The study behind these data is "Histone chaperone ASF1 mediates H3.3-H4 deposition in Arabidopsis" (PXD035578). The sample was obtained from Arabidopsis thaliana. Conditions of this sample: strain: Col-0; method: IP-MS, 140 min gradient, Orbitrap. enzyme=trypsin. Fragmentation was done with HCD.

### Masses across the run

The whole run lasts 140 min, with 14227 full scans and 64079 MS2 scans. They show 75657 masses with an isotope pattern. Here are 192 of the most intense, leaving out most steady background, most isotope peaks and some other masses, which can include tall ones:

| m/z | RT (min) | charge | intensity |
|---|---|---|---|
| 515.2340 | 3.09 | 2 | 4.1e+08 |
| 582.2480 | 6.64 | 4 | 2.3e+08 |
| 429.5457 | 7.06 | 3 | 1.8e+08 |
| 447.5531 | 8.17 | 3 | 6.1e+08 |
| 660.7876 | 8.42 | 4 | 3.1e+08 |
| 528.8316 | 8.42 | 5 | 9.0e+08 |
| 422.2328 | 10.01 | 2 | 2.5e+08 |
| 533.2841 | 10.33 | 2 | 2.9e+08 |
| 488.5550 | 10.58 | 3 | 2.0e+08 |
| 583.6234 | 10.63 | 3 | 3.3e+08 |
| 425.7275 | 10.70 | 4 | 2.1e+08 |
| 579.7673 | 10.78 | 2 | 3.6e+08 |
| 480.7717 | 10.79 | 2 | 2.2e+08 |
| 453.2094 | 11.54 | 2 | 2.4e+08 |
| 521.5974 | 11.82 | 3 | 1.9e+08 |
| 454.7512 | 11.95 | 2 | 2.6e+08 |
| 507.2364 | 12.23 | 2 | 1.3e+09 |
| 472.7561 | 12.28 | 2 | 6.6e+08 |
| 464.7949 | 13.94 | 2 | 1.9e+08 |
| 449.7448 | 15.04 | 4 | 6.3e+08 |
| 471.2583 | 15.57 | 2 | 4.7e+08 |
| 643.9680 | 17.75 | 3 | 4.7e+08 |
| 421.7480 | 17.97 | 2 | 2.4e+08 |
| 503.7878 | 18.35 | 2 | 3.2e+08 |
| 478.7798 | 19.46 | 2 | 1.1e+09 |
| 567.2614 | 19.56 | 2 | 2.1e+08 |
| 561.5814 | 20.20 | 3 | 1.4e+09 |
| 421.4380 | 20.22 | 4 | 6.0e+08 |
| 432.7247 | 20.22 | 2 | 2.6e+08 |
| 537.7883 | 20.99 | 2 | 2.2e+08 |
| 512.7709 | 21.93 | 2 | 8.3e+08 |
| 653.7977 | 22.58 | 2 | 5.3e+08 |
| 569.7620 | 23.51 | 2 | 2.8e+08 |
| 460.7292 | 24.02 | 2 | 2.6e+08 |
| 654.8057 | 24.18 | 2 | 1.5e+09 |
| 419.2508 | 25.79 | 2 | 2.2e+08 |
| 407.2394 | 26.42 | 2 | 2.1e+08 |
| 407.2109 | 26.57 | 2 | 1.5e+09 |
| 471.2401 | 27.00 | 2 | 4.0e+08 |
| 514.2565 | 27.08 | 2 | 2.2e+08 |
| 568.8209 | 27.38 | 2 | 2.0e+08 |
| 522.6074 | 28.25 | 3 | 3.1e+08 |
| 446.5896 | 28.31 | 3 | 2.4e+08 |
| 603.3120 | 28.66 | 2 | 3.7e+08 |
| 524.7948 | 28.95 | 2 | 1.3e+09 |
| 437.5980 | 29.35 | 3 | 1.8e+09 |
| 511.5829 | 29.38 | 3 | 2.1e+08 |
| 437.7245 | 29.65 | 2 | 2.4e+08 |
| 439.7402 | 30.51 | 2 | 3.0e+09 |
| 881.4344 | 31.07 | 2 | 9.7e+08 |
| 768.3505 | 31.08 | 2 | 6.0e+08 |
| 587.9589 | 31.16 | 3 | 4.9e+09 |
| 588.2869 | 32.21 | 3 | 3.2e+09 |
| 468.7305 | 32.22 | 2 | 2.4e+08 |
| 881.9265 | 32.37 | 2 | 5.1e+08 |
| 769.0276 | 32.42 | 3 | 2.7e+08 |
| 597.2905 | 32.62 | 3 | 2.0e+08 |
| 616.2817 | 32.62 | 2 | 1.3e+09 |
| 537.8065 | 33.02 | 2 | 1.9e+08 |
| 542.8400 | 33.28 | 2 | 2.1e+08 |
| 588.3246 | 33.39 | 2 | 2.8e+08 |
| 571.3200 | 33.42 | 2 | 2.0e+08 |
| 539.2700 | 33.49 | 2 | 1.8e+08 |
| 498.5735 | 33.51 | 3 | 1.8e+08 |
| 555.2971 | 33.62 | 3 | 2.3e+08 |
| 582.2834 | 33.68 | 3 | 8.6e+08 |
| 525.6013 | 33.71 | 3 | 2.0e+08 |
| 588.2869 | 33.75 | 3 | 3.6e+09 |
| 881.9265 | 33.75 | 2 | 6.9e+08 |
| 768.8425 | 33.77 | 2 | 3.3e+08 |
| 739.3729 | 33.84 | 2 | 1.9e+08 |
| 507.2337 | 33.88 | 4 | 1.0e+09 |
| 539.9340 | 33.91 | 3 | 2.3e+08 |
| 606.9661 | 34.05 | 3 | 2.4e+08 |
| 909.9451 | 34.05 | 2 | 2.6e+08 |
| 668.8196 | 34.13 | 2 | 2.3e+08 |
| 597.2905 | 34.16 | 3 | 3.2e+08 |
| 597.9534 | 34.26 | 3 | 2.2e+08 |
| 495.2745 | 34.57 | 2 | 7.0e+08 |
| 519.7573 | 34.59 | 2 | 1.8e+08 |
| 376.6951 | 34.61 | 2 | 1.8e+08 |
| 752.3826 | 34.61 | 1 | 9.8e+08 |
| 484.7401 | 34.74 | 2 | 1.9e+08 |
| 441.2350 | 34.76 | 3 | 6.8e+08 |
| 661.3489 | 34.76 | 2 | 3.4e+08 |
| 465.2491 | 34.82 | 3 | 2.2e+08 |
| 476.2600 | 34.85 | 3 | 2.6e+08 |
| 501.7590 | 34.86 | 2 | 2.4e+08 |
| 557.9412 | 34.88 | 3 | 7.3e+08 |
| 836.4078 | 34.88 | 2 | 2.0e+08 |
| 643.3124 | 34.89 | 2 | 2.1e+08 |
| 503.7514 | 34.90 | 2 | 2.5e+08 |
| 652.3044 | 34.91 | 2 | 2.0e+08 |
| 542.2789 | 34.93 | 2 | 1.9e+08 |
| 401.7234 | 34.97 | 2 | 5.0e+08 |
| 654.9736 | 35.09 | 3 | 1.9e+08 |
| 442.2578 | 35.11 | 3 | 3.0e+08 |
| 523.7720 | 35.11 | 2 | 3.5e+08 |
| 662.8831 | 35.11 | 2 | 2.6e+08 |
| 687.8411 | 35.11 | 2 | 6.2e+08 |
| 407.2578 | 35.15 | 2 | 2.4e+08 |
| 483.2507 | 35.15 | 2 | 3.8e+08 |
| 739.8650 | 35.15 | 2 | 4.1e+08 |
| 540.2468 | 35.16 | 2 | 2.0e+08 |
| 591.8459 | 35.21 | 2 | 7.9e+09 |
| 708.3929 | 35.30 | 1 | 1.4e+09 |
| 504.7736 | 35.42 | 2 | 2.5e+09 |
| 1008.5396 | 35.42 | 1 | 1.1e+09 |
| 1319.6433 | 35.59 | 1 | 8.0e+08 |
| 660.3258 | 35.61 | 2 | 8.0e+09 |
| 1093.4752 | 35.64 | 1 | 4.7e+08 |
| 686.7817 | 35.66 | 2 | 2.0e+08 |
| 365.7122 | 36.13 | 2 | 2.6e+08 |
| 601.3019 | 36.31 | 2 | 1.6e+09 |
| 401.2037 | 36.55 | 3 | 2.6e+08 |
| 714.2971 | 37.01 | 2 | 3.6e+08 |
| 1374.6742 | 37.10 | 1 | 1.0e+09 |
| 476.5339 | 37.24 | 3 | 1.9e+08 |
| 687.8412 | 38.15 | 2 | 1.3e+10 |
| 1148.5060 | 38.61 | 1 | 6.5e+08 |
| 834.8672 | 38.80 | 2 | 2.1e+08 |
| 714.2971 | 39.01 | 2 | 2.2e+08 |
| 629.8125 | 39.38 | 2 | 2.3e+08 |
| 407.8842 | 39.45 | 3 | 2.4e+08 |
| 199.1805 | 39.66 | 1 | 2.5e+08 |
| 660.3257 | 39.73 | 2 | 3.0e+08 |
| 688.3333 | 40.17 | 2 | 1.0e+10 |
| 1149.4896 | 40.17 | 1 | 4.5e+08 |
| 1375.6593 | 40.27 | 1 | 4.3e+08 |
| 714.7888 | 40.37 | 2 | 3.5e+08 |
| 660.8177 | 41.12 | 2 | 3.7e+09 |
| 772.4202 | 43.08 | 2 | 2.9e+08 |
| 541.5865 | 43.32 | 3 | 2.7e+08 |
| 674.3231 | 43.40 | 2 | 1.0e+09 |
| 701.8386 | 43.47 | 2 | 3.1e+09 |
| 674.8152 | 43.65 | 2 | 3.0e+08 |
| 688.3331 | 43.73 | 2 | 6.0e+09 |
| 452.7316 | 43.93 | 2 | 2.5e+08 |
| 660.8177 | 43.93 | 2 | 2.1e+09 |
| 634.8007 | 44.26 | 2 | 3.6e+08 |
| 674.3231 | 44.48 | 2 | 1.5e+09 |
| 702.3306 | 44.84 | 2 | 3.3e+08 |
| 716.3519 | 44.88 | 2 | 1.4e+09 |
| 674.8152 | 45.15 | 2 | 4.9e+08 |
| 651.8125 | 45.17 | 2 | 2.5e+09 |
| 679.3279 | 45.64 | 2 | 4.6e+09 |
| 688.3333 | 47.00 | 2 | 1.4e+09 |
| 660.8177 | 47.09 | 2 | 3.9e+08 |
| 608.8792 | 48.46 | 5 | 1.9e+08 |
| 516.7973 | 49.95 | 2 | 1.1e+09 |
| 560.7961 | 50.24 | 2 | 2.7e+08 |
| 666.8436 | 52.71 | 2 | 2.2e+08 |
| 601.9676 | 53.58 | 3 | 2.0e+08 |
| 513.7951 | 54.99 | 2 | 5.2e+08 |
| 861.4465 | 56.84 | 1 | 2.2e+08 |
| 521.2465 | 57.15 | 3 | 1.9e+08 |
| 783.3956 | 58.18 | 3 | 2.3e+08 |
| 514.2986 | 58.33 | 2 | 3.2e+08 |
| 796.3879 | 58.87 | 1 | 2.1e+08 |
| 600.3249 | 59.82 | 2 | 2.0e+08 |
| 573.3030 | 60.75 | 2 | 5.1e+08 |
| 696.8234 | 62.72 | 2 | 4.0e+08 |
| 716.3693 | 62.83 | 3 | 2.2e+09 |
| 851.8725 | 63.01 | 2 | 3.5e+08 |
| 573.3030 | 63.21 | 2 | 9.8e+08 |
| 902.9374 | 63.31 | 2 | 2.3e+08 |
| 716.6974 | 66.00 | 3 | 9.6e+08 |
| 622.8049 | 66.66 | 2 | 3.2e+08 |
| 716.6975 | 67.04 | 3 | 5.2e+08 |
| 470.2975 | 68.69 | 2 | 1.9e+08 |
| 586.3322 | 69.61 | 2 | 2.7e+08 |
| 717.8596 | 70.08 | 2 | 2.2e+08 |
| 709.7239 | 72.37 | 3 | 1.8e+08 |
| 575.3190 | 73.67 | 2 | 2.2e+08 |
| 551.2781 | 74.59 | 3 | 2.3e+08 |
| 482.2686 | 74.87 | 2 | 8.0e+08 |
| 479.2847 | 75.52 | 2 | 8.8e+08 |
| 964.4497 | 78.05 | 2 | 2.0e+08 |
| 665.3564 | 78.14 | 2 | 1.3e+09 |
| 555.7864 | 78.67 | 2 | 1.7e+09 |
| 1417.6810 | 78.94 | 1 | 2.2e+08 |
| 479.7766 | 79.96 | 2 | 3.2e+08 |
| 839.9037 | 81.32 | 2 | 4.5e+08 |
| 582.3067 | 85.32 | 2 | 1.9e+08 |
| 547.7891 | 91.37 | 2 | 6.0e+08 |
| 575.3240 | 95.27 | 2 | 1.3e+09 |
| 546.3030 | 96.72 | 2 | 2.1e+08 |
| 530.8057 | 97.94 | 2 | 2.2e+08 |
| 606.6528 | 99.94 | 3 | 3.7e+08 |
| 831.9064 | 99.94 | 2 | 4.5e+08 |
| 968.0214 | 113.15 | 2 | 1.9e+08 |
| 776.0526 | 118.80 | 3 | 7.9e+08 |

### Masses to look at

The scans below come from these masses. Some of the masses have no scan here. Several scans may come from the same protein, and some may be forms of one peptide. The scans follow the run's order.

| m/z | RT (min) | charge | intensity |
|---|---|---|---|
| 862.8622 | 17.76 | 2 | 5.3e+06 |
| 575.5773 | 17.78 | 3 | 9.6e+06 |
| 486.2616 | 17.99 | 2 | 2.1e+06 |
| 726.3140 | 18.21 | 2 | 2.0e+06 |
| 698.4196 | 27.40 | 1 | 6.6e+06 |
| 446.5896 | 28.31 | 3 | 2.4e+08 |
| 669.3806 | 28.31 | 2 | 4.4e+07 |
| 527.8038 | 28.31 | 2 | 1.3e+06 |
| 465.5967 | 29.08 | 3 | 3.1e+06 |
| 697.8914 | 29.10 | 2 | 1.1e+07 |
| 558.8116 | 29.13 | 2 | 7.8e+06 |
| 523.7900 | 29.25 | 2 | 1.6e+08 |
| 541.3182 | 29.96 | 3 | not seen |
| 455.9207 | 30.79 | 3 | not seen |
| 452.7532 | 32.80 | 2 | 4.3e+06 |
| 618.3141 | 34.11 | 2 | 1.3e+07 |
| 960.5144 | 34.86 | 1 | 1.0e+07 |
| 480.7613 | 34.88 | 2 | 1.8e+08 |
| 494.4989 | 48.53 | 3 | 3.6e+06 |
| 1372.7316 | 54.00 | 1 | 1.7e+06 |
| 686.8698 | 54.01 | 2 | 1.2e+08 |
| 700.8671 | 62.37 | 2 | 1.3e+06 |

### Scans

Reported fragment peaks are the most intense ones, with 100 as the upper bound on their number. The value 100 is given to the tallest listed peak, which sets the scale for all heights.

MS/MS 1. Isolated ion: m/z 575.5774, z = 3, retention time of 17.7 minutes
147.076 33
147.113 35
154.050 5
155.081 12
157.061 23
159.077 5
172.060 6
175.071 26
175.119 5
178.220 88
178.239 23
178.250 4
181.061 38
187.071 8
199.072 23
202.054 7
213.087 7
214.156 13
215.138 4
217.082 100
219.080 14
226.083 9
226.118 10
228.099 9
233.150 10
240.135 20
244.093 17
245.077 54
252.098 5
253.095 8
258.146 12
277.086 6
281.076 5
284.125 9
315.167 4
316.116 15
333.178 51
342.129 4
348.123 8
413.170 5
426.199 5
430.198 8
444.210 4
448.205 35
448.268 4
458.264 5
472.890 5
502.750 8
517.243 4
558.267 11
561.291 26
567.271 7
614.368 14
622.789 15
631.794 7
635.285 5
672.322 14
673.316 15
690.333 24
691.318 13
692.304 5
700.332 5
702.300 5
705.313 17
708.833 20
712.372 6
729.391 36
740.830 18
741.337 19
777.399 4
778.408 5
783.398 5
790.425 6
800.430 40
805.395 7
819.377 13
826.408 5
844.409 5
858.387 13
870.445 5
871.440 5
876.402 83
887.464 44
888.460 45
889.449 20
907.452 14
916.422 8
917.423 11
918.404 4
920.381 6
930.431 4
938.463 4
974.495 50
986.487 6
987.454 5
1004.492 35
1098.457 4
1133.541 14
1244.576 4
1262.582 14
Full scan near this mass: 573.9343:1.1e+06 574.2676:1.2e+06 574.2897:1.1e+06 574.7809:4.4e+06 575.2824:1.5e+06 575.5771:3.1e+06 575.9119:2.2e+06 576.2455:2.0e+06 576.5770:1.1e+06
Best match: DEAM(ox)EEKGEEIDGEK (high)
Labelled peaks:
217.082 a2
876.402 y8
245.077 b2
333.178 y3
1004.492 y9
147.113 y1
448.205 y4
561.291 y5
690.333 y6
708.833 y13-64(2+)
741.337 y13(2+)+i
740.830 y13(2+)
705.313 y12(2+)
622.789 y11-18(2+)
673.316 y12-64(2+)
316.116 b3
219.080 int. AM(ox)
1133.541 y10
672.322 y6-18
1262.582 y11
858.387 y8-18
819.377 y7
258.146 y2-18
558.267 y10-18(2+)
430.198 y4-18
502.750 y9(2+)
348.123 int. EAM(ox)
187.071 int. GE
567.271 y10(2+)
631.794 y11(2+)
277.086 int. M(ox)E
986.487 y9-18
159.077 int. GE-28
315.167 y3-18
444.210 int. EEKG
1244.576 y11-18

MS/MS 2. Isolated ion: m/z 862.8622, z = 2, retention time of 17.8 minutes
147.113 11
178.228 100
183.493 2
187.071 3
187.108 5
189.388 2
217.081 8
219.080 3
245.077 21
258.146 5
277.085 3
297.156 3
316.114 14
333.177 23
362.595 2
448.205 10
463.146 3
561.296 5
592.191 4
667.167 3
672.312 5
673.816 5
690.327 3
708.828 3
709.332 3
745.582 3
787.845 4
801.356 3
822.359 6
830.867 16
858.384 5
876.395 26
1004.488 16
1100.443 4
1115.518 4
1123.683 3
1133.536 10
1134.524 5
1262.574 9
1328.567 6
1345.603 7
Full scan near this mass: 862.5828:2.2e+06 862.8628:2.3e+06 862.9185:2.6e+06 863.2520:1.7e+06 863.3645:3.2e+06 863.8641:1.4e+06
Same neutral mass as scan 1, in a different charge state and at about the same time. Recurring here: that scan's y1, y3, y4, y6, y8, y9, y10 and y11.
Best match: DEAM(ox)EEKGEEIDGEK (high)
Labelled peaks:
876.395 y8
333.177 y3
245.077 b2
830.867 prec-64(2+)
1004.488 y9
316.114 b3
147.113 y1
448.205 y4
1133.536 y10
1262.574 y11
217.081 a2
1345.603 y12-64
858.384 y8-18
258.146 y2-18
1115.518 y10-18
1100.443 b10-64
592.191 b5
690.327 y6
219.080 int. AM(ox)
463.146 b4
801.356 y7-18
187.071 int. GE
277.085 int. M(ox)E

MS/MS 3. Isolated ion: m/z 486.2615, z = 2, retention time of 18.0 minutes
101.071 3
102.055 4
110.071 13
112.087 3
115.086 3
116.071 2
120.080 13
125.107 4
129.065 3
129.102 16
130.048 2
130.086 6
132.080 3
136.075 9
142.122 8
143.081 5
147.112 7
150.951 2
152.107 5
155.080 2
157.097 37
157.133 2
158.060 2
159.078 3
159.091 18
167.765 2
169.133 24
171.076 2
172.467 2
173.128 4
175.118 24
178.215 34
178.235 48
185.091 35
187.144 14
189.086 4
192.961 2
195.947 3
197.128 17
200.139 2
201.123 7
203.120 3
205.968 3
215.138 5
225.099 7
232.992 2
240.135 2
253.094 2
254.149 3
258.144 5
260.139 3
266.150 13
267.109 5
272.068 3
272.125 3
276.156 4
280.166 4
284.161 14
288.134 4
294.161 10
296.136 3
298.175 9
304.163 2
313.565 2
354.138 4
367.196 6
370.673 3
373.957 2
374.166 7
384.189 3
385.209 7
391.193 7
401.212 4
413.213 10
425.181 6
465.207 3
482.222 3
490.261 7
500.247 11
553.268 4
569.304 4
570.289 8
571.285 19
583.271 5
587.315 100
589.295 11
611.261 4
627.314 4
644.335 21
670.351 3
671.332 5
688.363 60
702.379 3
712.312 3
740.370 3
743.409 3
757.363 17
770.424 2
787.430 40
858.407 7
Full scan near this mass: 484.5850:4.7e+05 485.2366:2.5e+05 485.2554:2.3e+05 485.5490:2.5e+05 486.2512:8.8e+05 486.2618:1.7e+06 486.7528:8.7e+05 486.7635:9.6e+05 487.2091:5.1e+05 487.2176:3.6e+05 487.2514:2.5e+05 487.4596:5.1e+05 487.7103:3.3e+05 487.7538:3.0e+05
Best match: SPVTPVSER (high)
Labelled peaks:
587.315 y5
688.363 y6
787.430 y7
157.097 a2
185.091 b2
169.133 int. PV-28
175.118 y1
197.128 int. PV
284.161 b3
266.150 b3-18
294.161 y5(2+)
298.175 int. PVT
570.289 y5-17
374.166 y3-17
490.261 y4
391.193 y3
201.123 int. VT
385.209 b4
367.196 b4-18
671.332 y6-17
280.166 int. PVT-18
102.055 E immonium
569.304 y5-18
173.128 int. VT-28
112.087 R-17 immonium
670.351 y6-18
304.163 y2

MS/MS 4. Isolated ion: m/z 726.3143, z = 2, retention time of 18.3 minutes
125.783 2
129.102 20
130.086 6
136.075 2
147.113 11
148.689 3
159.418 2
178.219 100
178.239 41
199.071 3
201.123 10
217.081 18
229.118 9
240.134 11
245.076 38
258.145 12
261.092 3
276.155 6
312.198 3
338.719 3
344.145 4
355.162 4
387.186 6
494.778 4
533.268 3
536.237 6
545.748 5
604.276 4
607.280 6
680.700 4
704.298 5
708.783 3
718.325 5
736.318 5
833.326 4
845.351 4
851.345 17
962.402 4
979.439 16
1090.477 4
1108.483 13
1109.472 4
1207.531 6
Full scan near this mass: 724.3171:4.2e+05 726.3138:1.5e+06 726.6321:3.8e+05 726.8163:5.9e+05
Best match: DEVEKDEAMEEK (high)
Labelled peaks:
245.076 b2
129.102 y1-18
217.081 a2
851.345 y7
979.439 y8
1108.483 y9
258.145 y2-18
147.113 y1
201.123 int. EV-28
229.118 int. EV
130.086 y1-17
607.280 y5
387.186 y3-18
536.237 y4
276.155 y2
736.318 y6
604.276 y10(2+)
845.351 b7
1090.477 y9-18
833.326 y7-18
344.145 b3
261.092 int. ME

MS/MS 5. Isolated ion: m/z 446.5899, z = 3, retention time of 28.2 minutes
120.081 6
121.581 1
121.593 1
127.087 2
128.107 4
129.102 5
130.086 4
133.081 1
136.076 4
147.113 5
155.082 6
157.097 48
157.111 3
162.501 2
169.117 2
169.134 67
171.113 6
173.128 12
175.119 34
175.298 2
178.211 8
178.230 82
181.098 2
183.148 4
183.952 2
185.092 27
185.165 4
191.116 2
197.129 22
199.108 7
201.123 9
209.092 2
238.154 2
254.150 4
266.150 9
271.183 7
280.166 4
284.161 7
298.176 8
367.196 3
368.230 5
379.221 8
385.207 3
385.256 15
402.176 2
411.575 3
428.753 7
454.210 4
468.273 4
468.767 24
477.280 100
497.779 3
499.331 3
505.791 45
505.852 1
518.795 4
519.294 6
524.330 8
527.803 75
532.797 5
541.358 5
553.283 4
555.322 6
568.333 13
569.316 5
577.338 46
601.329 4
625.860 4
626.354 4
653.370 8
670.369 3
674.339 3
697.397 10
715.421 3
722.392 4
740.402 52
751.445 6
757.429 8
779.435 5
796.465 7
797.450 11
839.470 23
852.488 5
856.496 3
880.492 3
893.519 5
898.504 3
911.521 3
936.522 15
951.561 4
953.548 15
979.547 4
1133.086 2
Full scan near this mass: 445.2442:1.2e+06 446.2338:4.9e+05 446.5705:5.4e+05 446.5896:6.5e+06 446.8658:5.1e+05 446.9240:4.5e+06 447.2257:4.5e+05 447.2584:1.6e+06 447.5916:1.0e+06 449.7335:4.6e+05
Compared with scan 3, this peptide measures about 366.24 Da heavier. Recurring here: that scan's b2, b3, b4 and y1. Shifted by that mass, divided by the ion's charge: scan 3's y3 to 757.429 (y6 here), y4 to 856.496 (y7 here), y5 to 953.548 (y8 here), y5(2+) to 477.280 (y8(2+) here).
Best match: SPVTPVSERPIR (high)
Labelled peaks:
477.280 y8(2+)
527.803 y9(2+)
169.134 int. PV-28
740.402 y6-17
157.097 a2
577.338 y10(2+)
175.119 y1
185.092 b2
468.767 y8-17(2+)
839.470 y7-17
197.129 int. PV
385.256 y3
953.548 y8
936.522 y8-17
568.333 y10-18(2+)
173.128 int. VT-28
201.123 int. VT
266.150 b3-18
379.221 y6(2+)
524.330 y4-17
298.176 int. PVT
653.370 y5-17
757.429 y6
199.108 int. TP
428.753 y7(2+)
284.161 b3
271.183 y4(2+)
519.294 y9-17(2+)
171.113 int. TP-28
541.358 y4
368.230 y3-17
468.273 y8-18(2+)
518.795 y9-18(2+)
280.166 int. PVT-18
625.860 y11(2+)
856.496 y7
367.196 b4-18
385.207 b4
181.098 int. TP-18

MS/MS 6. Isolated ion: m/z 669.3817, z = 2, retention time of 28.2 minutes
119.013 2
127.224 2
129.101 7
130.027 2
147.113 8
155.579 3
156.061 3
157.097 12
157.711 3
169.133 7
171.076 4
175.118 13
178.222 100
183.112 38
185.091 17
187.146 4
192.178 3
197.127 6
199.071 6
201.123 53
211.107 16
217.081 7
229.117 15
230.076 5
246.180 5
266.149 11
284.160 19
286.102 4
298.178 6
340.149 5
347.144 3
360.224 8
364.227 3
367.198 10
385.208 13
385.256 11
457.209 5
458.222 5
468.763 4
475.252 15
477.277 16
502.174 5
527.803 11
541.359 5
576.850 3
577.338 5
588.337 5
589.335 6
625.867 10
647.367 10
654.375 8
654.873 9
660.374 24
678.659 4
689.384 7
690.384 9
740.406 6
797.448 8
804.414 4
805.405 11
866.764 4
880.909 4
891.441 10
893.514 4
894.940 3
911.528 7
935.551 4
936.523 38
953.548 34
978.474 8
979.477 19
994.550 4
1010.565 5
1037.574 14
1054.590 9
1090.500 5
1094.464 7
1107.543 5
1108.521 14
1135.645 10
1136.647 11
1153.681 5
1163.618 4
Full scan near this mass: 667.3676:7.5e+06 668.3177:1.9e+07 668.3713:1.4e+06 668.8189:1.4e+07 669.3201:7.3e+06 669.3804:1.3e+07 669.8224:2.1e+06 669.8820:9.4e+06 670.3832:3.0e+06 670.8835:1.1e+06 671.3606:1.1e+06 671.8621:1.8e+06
The same neutral mass as scan 5, at another charge and at about the same time. Recurring here: scan 5's y1, y3, y4, y8, y8(2+), y9(2+), y10(2+) and y11(2+).
Best match: SPVTPVSERPIR (high)
Labelled peaks:
936.523 y8-17
953.548 y8
660.374 prec-18(2+)
284.160 b3
185.091 b2
477.277 y8(2+)
1037.574 y9-17
385.208 b4
175.118 y1
157.097 a2
527.803 y9(2+)
385.256 y3
266.149 b3-18
1136.647 y10-17
1135.645 y10-18
367.198 b4-18
625.867 y11(2+)
1054.590 y9
298.178 int. PVT
740.406 y6-17
541.359 y4
1153.681 y10
577.338 y10(2+)
935.551 y8-18
468.763 y8-17(2+)

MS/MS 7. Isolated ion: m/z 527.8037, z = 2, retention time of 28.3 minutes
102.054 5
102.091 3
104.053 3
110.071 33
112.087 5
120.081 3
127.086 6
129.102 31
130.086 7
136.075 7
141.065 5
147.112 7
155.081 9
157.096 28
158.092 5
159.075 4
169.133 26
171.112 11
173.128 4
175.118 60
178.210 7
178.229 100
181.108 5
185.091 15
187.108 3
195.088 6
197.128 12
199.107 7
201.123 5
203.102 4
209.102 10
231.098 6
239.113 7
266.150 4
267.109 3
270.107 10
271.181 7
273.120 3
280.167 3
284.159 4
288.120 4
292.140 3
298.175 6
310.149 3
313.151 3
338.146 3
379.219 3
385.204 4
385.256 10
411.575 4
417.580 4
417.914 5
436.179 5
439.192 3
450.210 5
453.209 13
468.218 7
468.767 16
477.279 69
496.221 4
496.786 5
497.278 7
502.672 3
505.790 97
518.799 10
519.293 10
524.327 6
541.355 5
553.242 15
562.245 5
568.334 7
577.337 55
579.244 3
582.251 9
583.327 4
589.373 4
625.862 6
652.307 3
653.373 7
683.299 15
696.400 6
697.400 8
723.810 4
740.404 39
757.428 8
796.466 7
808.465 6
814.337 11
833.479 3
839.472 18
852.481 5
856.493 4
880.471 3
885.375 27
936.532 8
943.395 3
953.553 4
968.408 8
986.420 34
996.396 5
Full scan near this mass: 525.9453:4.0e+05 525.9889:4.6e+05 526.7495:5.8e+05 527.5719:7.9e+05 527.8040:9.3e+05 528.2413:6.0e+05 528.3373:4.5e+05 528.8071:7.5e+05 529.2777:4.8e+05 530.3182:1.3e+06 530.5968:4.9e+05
Against scan 5, this peptide measures about 283.16 Da lighter. The two peak together, so the shorter may have broken off the longer in the ion source. Recurring here: that scan's y3, y4, y4(2+), y6, y6(2+), y7, y8 and y8(2+).
Best match: TPVSERPIR (high)
Labelled peaks:
477.279 y8(2+)
175.118 y1
740.404 y6-17
839.472 y7-17
468.767 y8-17(2+)
171.112 a2
385.256 y3
519.293 prec-17(2+)
518.799 prec-18(2+)
936.532 y8-17
757.428 y6
271.181 y4(2+)
199.107 b2
653.373 y5-17
298.175 b3
524.327 y4-17
102.054 E immonium
541.355 y4
112.087 R-17 immonium
158.092 y1-17
266.150 int. PVS-18
953.553 y8
385.204 b4
856.493 y7
284.159 int. PVS
280.167 b3-18
379.219 y6(2+)

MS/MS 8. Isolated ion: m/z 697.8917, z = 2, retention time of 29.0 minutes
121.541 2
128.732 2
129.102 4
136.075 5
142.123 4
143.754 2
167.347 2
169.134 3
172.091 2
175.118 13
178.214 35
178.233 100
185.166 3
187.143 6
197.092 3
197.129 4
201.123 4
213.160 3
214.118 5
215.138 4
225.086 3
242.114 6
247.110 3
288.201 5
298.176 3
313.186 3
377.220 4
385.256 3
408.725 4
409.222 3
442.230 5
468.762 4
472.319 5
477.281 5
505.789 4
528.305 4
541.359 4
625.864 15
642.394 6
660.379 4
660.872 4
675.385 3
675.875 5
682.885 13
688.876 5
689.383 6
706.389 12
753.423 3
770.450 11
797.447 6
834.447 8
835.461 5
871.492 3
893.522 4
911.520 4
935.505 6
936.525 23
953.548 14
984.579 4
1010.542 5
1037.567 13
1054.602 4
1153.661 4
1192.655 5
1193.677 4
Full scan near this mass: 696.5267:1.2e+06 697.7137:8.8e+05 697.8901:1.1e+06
Against scan 6, the neutral mass is about 57.02 Da heavier. The peaks in common include that scan's y1, y3, y4, y8, y8(2+), y9, y10 and y11(2+). Moved by the same mass: that scan's b2 to 242.114, b4 to 442.230.
Best match: (cam)-SPVTPVSERPIR (fairly high)
Labelled peaks:
936.525 y8-17
625.864 y11(2+)
953.548 y8
1037.567 y9-17
175.118 y1
689.383 prec-17(2+)
242.114 b2
477.281 y8(2+)
688.876 prec-18(2+)
442.230 b4
288.201 y2
1010.542 b9
214.118 a2
541.359 y4
1054.602 y9
468.762 y8-17(2+)
1153.661 y10
385.256 y3
313.186 a3
298.176 int. PVT

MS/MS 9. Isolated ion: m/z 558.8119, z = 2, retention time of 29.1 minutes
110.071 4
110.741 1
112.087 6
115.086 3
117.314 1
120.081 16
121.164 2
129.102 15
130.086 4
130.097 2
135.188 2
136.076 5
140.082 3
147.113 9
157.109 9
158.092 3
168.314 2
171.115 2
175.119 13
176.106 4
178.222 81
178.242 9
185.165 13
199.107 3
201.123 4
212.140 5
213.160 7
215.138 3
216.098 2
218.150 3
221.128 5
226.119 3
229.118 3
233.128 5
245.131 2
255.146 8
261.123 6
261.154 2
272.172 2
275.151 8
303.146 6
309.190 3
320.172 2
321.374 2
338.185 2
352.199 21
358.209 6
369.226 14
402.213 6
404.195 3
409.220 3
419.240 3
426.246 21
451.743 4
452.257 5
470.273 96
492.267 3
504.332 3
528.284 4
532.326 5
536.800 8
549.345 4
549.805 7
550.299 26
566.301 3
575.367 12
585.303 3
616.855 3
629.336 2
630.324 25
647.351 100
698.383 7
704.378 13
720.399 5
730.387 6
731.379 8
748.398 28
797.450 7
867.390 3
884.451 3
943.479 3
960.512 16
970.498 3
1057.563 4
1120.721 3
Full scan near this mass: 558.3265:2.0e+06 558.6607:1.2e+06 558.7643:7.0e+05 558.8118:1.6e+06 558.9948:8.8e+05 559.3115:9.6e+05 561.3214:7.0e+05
Best match: RYVIDTPPR (high)
Labelled peaks:
647.351 b5
470.273 y4
748.398 b6
550.299 prec-17(2+)
630.324 b5-17
352.199 y3-17
960.512 y8
369.226 y3
175.119 y1
185.165 int. VI-28
157.109 y1-18
731.379 b6-17
255.146 y2-17
213.160 int. VI
797.450 y7
549.805 prec-18(2+)
698.383 y6
112.087 R-17 immonium
303.146 b2-17
730.387 b6-18
402.213 b3-17
532.326 b4
136.076 Y immonium
452.257 y4-18
720.399 a6
201.123 int. ID-28
158.092 y1-17
229.118 int. ID
585.303 y5
419.240 b3
199.107 int. TP
504.332 a4
943.479 y8-17
629.336 b5-18
320.172 b2
272.172 y2
171.115 int. TP-28

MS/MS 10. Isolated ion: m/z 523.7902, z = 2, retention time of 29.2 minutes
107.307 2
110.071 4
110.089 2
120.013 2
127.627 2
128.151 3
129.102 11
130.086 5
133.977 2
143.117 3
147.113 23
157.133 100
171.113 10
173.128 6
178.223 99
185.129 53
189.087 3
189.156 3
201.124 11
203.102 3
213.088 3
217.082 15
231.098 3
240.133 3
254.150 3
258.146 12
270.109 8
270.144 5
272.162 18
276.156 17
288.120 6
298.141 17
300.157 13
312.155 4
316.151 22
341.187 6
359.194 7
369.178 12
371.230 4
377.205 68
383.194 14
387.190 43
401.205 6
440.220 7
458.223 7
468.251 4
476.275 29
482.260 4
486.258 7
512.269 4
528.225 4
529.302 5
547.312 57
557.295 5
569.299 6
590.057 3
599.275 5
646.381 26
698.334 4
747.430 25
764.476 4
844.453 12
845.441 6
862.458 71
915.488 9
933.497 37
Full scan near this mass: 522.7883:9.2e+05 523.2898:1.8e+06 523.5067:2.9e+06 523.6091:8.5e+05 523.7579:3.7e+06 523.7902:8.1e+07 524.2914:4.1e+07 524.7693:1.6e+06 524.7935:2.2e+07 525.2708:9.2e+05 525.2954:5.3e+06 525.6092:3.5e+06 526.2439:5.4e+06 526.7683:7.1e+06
Best match: LADTVAVTEK (high)
Labelled peaks:
157.133 a2
862.458 y8
377.205 y3
547.312 y5
185.129 b2
387.190 int. ADTV
933.497 y9
476.275 y4
646.381 y6
747.430 y7
147.113 y1
316.151 int. DTV
272.162 a3
276.156 y2
298.141 int. DTV-18
217.082 int. DT
383.194 b4-18
300.157 b3
258.146 y2-18
844.453 y8-18
129.102 y1-18
201.124 int. TV
171.113 int. VA
915.488 y9-18
270.109 int. ADT-18
359.194 y3-18
288.120 int. ADT
401.205 b4
173.128 int. TV-28
529.302 y5-18
130.086 y1-17
371.230 int. TVAV
482.260 b5-18
213.088 int. TE-18
189.087 int. DT-28
203.102 int. TE-28
143.117 int. VA-28
231.098 int. TE

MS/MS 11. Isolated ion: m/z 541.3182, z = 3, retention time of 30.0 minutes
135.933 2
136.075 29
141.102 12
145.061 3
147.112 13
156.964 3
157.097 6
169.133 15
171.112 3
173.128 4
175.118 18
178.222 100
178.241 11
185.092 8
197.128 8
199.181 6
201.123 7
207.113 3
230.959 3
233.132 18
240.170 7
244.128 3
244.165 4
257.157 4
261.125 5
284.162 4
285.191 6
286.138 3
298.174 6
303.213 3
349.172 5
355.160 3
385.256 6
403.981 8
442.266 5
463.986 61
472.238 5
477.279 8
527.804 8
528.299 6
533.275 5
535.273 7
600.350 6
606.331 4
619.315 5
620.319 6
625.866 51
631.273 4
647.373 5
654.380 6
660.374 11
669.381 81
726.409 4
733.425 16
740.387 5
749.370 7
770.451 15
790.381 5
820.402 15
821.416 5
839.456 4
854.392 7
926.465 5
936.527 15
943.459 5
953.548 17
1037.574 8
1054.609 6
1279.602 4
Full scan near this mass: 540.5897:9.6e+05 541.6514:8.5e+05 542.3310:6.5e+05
Against scan 8, the neutral mass is about 227.16 Da heavier. Recurring here: scan 8's y1, y3, y8, y8(2+), y9 and y11(2+). Shifted by that mass: that scan's b4 to 669.381 (b6 here).
Best match: (cam)-VKSPVTPVSERPIR (fairly high)
Labelled peaks:
669.381 b6
625.866 y11(2+)
175.118 y1
953.548 y8
733.425 y13(2+)
936.527 y8-17
660.374 y12-18(2+)
1037.574 y9-17
477.279 y8(2+)
527.804 y9(2+)
1054.609 y9
285.191 b2
157.097 b1
298.174 int. PVT
385.256 y3

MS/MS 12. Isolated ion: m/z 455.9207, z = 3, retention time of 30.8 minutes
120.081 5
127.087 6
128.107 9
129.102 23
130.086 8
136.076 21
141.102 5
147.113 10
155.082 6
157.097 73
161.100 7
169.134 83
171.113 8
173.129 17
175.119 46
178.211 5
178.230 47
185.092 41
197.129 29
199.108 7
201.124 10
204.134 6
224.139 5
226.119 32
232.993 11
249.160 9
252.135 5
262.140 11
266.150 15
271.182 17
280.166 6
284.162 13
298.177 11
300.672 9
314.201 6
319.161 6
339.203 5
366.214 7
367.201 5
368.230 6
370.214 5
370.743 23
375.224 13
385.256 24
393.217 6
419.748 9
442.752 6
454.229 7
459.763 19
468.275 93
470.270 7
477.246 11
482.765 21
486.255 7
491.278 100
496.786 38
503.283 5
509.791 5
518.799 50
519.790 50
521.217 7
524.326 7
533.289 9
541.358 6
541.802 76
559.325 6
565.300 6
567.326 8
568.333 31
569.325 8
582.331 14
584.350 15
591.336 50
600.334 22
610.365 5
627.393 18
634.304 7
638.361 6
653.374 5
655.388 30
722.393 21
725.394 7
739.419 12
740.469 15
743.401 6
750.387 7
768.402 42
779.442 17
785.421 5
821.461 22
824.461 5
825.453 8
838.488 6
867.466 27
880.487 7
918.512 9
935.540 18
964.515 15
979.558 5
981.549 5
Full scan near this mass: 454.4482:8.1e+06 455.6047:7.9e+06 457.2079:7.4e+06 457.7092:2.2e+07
Relative to scan 6, this peptide measures about 27.99 Da heavier. The peaks in common include scan 6's b2, b3, y1, y3 and y4. Shifted by that mass, divided by the ion's charge: that scan's y8 to 981.549, y8(2+) to 491.278, y9(2+) to 541.802, y10(2+) to 591.336.
Best match: SPVTPVS(fo)ERPIR (fairly high)
Labelled peaks:
491.278 y8(2+)
541.802 y9(2+)
157.097 a2
591.336 y10(2+)
175.119 y1
768.402 y6-17
185.092 b2
867.466 y7-17
385.256 y3
482.765 y8-17(2+)
271.182 y4(2+)
964.515 y8-17
266.150 b3-18
582.331 y10-18(2+)
284.162 b3
298.177 int. PVT
533.289 y9-17(2+)
524.326 y4-17
541.358 y4
442.752 y7(2+)
368.230 y3-17
393.217 y6(2+)
280.166 int. PVT-18
653.374 y5-17
367.201 b4-18
981.549 y8
785.421 y6

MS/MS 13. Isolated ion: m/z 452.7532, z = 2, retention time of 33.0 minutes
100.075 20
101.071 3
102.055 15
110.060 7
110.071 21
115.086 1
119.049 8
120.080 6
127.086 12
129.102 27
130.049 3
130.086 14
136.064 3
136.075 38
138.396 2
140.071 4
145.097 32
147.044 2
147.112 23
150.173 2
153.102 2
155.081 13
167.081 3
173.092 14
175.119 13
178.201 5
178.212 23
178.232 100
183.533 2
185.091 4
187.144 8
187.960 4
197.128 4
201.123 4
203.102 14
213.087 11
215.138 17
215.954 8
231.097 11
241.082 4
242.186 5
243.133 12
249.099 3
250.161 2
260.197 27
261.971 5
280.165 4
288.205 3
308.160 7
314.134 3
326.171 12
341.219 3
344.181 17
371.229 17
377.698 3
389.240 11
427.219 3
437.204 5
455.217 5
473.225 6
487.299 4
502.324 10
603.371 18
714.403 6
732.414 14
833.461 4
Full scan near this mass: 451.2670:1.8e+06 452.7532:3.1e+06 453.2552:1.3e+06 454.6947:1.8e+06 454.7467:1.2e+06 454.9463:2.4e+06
Best match: ATETLELK (high)
Labelled peaks:
145.097 a2
260.197 y2
129.102 y1-18
147.112 y1
603.371 y5
371.229 y3-18
344.181 int. ETL
102.055 E immonium
173.092 b2
130.086 y1-17
732.414 y6
155.081 b2-18
326.171 int. ETL-18
389.240 y3
502.324 y4
473.225 int. ETLE
714.403 y6-18
242.186 y2-18
833.461 y7

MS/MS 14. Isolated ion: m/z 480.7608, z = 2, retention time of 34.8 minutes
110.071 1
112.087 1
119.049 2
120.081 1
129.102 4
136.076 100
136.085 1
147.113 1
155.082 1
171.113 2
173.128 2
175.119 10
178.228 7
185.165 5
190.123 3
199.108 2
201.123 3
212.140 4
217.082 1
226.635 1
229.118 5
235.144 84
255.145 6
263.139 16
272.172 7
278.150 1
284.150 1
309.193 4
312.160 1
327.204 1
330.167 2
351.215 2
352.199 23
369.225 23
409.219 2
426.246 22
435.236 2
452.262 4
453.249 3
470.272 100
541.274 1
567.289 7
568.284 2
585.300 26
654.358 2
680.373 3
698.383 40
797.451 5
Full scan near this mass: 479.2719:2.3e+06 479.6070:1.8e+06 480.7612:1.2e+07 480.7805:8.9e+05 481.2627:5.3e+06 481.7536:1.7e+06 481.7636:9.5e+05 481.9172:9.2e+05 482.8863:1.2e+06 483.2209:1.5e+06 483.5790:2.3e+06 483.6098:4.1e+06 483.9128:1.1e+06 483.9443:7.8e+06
Relative to scan 9, the neutral mass is about 156.10 Da lighter. Recurring here: that scan's y1, y2, y3, y4, y5, y6 and y7. Moved by the same mass: that scan's b3 to 263.139 (b2 here).
Best match: YVIDTPPR (high)
Labelled peaks:
470.272 y4
136.076 Y immonium
235.144 a2
698.383 y6
585.300 y5
352.199 y3-17
369.225 y3
263.139 b2
175.119 y1
272.172 y2
567.289 y5-18
255.145 y2-17
229.118 int. ID
797.451 y7
452.262 y4-18
201.123 int. ID-28
680.373 y6-18
453.249 y4-17
199.108 int. TP
351.215 y3-18
330.167 int. IDT
171.113 int. TP-28
217.082 int. DT
112.087 R-17 immonium
226.635 y4-18(2+)
284.150 y5-18(2+)

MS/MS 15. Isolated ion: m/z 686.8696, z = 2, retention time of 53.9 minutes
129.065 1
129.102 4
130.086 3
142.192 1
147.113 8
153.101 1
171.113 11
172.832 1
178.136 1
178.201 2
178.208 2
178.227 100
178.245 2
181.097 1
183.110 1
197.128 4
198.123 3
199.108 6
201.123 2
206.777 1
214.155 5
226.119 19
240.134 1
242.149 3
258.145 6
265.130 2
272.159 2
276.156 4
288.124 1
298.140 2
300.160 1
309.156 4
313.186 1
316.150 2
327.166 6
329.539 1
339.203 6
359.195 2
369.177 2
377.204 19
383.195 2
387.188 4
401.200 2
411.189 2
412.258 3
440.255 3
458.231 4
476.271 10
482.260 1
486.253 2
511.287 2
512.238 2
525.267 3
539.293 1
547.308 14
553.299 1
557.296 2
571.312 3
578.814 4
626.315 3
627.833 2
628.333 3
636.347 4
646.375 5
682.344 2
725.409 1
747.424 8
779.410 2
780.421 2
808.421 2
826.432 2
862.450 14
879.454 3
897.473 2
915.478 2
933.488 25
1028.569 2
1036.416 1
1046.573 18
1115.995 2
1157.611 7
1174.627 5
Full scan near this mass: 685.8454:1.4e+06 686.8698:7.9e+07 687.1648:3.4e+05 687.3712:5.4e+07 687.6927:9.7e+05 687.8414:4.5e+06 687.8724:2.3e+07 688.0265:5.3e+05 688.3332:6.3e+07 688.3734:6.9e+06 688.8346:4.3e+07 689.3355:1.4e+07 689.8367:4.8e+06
Compared with scan 10, the neutral mass is about 326.16 Da heavier. Shared peaks include that scan's y2, y3, y4, y5, y6, y7, y8 and y9. Moved by the same mass: that scan's b2 to 511.287 (b5 here), b3 to 626.315 (b6 here).
Best match: TPQLADTVAVTEK (high)
Labelled peaks:
933.488 y9
377.204 y3
226.119 int. PQ
1046.573 y10
547.308 y5
862.450 y8
171.113 a2
476.271 y4
747.424 y7
147.113 y1
1157.611 y11-17
339.203 int. PQL
327.166 b3
199.108 b2
258.145 y2-18
214.155 int. QL-28
1174.627 y11
646.375 y6
387.188 int. ADTV
636.347 y12(2+)
578.814 y11-18(2+)
276.156 y2
129.102 y1-18
309.156 b3-18
440.255 b4
130.086 y1-17
626.315 b6
879.454 b9-18
198.123 int. PQ-28
412.258 a4
242.149 int. QL
525.267 int. PQLAD
808.421 b8-18
826.432 b8
897.473 b9
511.287 b5
298.140 int. DTV-18
915.478 y9-18
272.159 int. TVA
1028.569 y10-18
627.833 y12-17(2+)
401.200 int. LADT
359.195 y3-18
201.123 int. TV
316.150 int. DTV
181.097 b2-18
313.186 int. QLA

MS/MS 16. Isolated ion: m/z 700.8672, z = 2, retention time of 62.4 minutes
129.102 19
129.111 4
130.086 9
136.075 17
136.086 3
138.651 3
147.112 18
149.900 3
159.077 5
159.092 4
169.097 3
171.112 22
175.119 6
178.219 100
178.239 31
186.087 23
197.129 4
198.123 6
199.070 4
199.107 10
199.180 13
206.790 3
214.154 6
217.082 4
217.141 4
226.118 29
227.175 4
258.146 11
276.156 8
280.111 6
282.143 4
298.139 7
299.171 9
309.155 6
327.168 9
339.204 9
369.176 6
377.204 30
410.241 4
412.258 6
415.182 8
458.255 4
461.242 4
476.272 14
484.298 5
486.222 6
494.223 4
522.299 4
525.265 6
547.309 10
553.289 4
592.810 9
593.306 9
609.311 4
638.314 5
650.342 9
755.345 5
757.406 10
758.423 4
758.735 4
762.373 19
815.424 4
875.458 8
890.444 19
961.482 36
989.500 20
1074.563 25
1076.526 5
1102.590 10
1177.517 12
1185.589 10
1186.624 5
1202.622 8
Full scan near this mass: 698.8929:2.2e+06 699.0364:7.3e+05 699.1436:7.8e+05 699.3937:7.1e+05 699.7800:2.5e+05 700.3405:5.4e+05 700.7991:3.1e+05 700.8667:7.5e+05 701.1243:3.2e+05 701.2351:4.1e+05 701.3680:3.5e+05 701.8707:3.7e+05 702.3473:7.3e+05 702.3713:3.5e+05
Compared with scan 15, this peptide measures about 28.00 Da heavier. Recurring here: that scan's b2, b3, y1, y2, y3, y4 and y5. Shifted by that mass, divided by the ion's charge: that scan's y8 to 890.444, y9 to 961.482, y10 to 1074.563, y11 to 1202.622, y12(2+) to 650.342.
Best match: TPQLADT(fo)VAVTEK (fairly high)
Labelled peaks:
961.482 y9
377.204 y3
1074.563 y10
171.112 a2
129.102 y1-18
890.444 y8
147.112 y1
476.272 y4
258.146 y2-18
199.107 b2
1185.589 y11-17
547.309 y5
757.406 y7-18
130.086 y1-17
327.168 b3
339.204 int. PQL
593.306 y11-17(2+)
299.171 a3
592.810 y11-18(2+)
650.342 y12(2+)
1202.622 y11
276.156 y2
415.182 int. ADT(fo)V
309.155 b3-18
525.265 int. PQLAD
755.345 b7
410.241 int. PQLA
458.255 y4-18

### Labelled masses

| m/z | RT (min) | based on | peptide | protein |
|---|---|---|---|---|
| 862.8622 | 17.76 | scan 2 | DEAM(ox)EEKGEEIDGEK | DEK1 |
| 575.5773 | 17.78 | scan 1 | DEAM(ox)EEKGEEIDGEK | DEK1 |
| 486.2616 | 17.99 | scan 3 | SPVTPVSER | DEK1 |
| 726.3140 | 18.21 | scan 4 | DEVEKDEAMEEK | DEK1 |
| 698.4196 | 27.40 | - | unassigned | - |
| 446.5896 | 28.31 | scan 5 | SPVTPVSERPIR | DEK1 |
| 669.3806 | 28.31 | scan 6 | SPVTPVSERPIR | DEK1 |
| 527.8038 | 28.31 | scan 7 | TPVSERPIR | DEK1 |
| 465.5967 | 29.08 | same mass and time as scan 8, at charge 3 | (cam)-SPVTPVSERPIR | DEK1 |
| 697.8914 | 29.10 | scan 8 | (cam)-SPVTPVSERPIR | DEK1 |
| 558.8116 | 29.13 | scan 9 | RYVIDTPPR | DEK1 |
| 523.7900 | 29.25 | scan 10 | LADTVAVTEK | DEK1 |
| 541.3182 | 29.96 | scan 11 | (cam)-VKSPVTPVSERPIR | DEK1 |
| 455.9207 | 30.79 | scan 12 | SPVTPVS(fo)ERPIR | DEK1 |
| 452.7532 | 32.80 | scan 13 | ATETLELK | DEK1 |
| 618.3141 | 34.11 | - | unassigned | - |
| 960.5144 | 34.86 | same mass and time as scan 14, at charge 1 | YVIDTPPR | DEK1 |
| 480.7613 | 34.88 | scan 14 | YVIDTPPR | DEK1 |
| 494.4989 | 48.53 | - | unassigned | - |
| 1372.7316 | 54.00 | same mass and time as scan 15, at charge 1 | TPQLADTVAVTEK | DEK1 |
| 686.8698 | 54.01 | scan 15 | TPQLADTVAVTEK | DEK1 |
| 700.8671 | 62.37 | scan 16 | TPQLADT(fo)VAVTEK | DEK1 |

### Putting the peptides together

- Scans 1, 2, 3, 4, 5, 6, 7, 8, 9, 10, 11, 12, 13, 14, 15 and 16: 11 peptides of DEK domain-containing chromatin-associated protein 1 (DEK1, Q9SMM8). These scans cover residues 2-22, 30-63 and 70-78 of its 462 residues.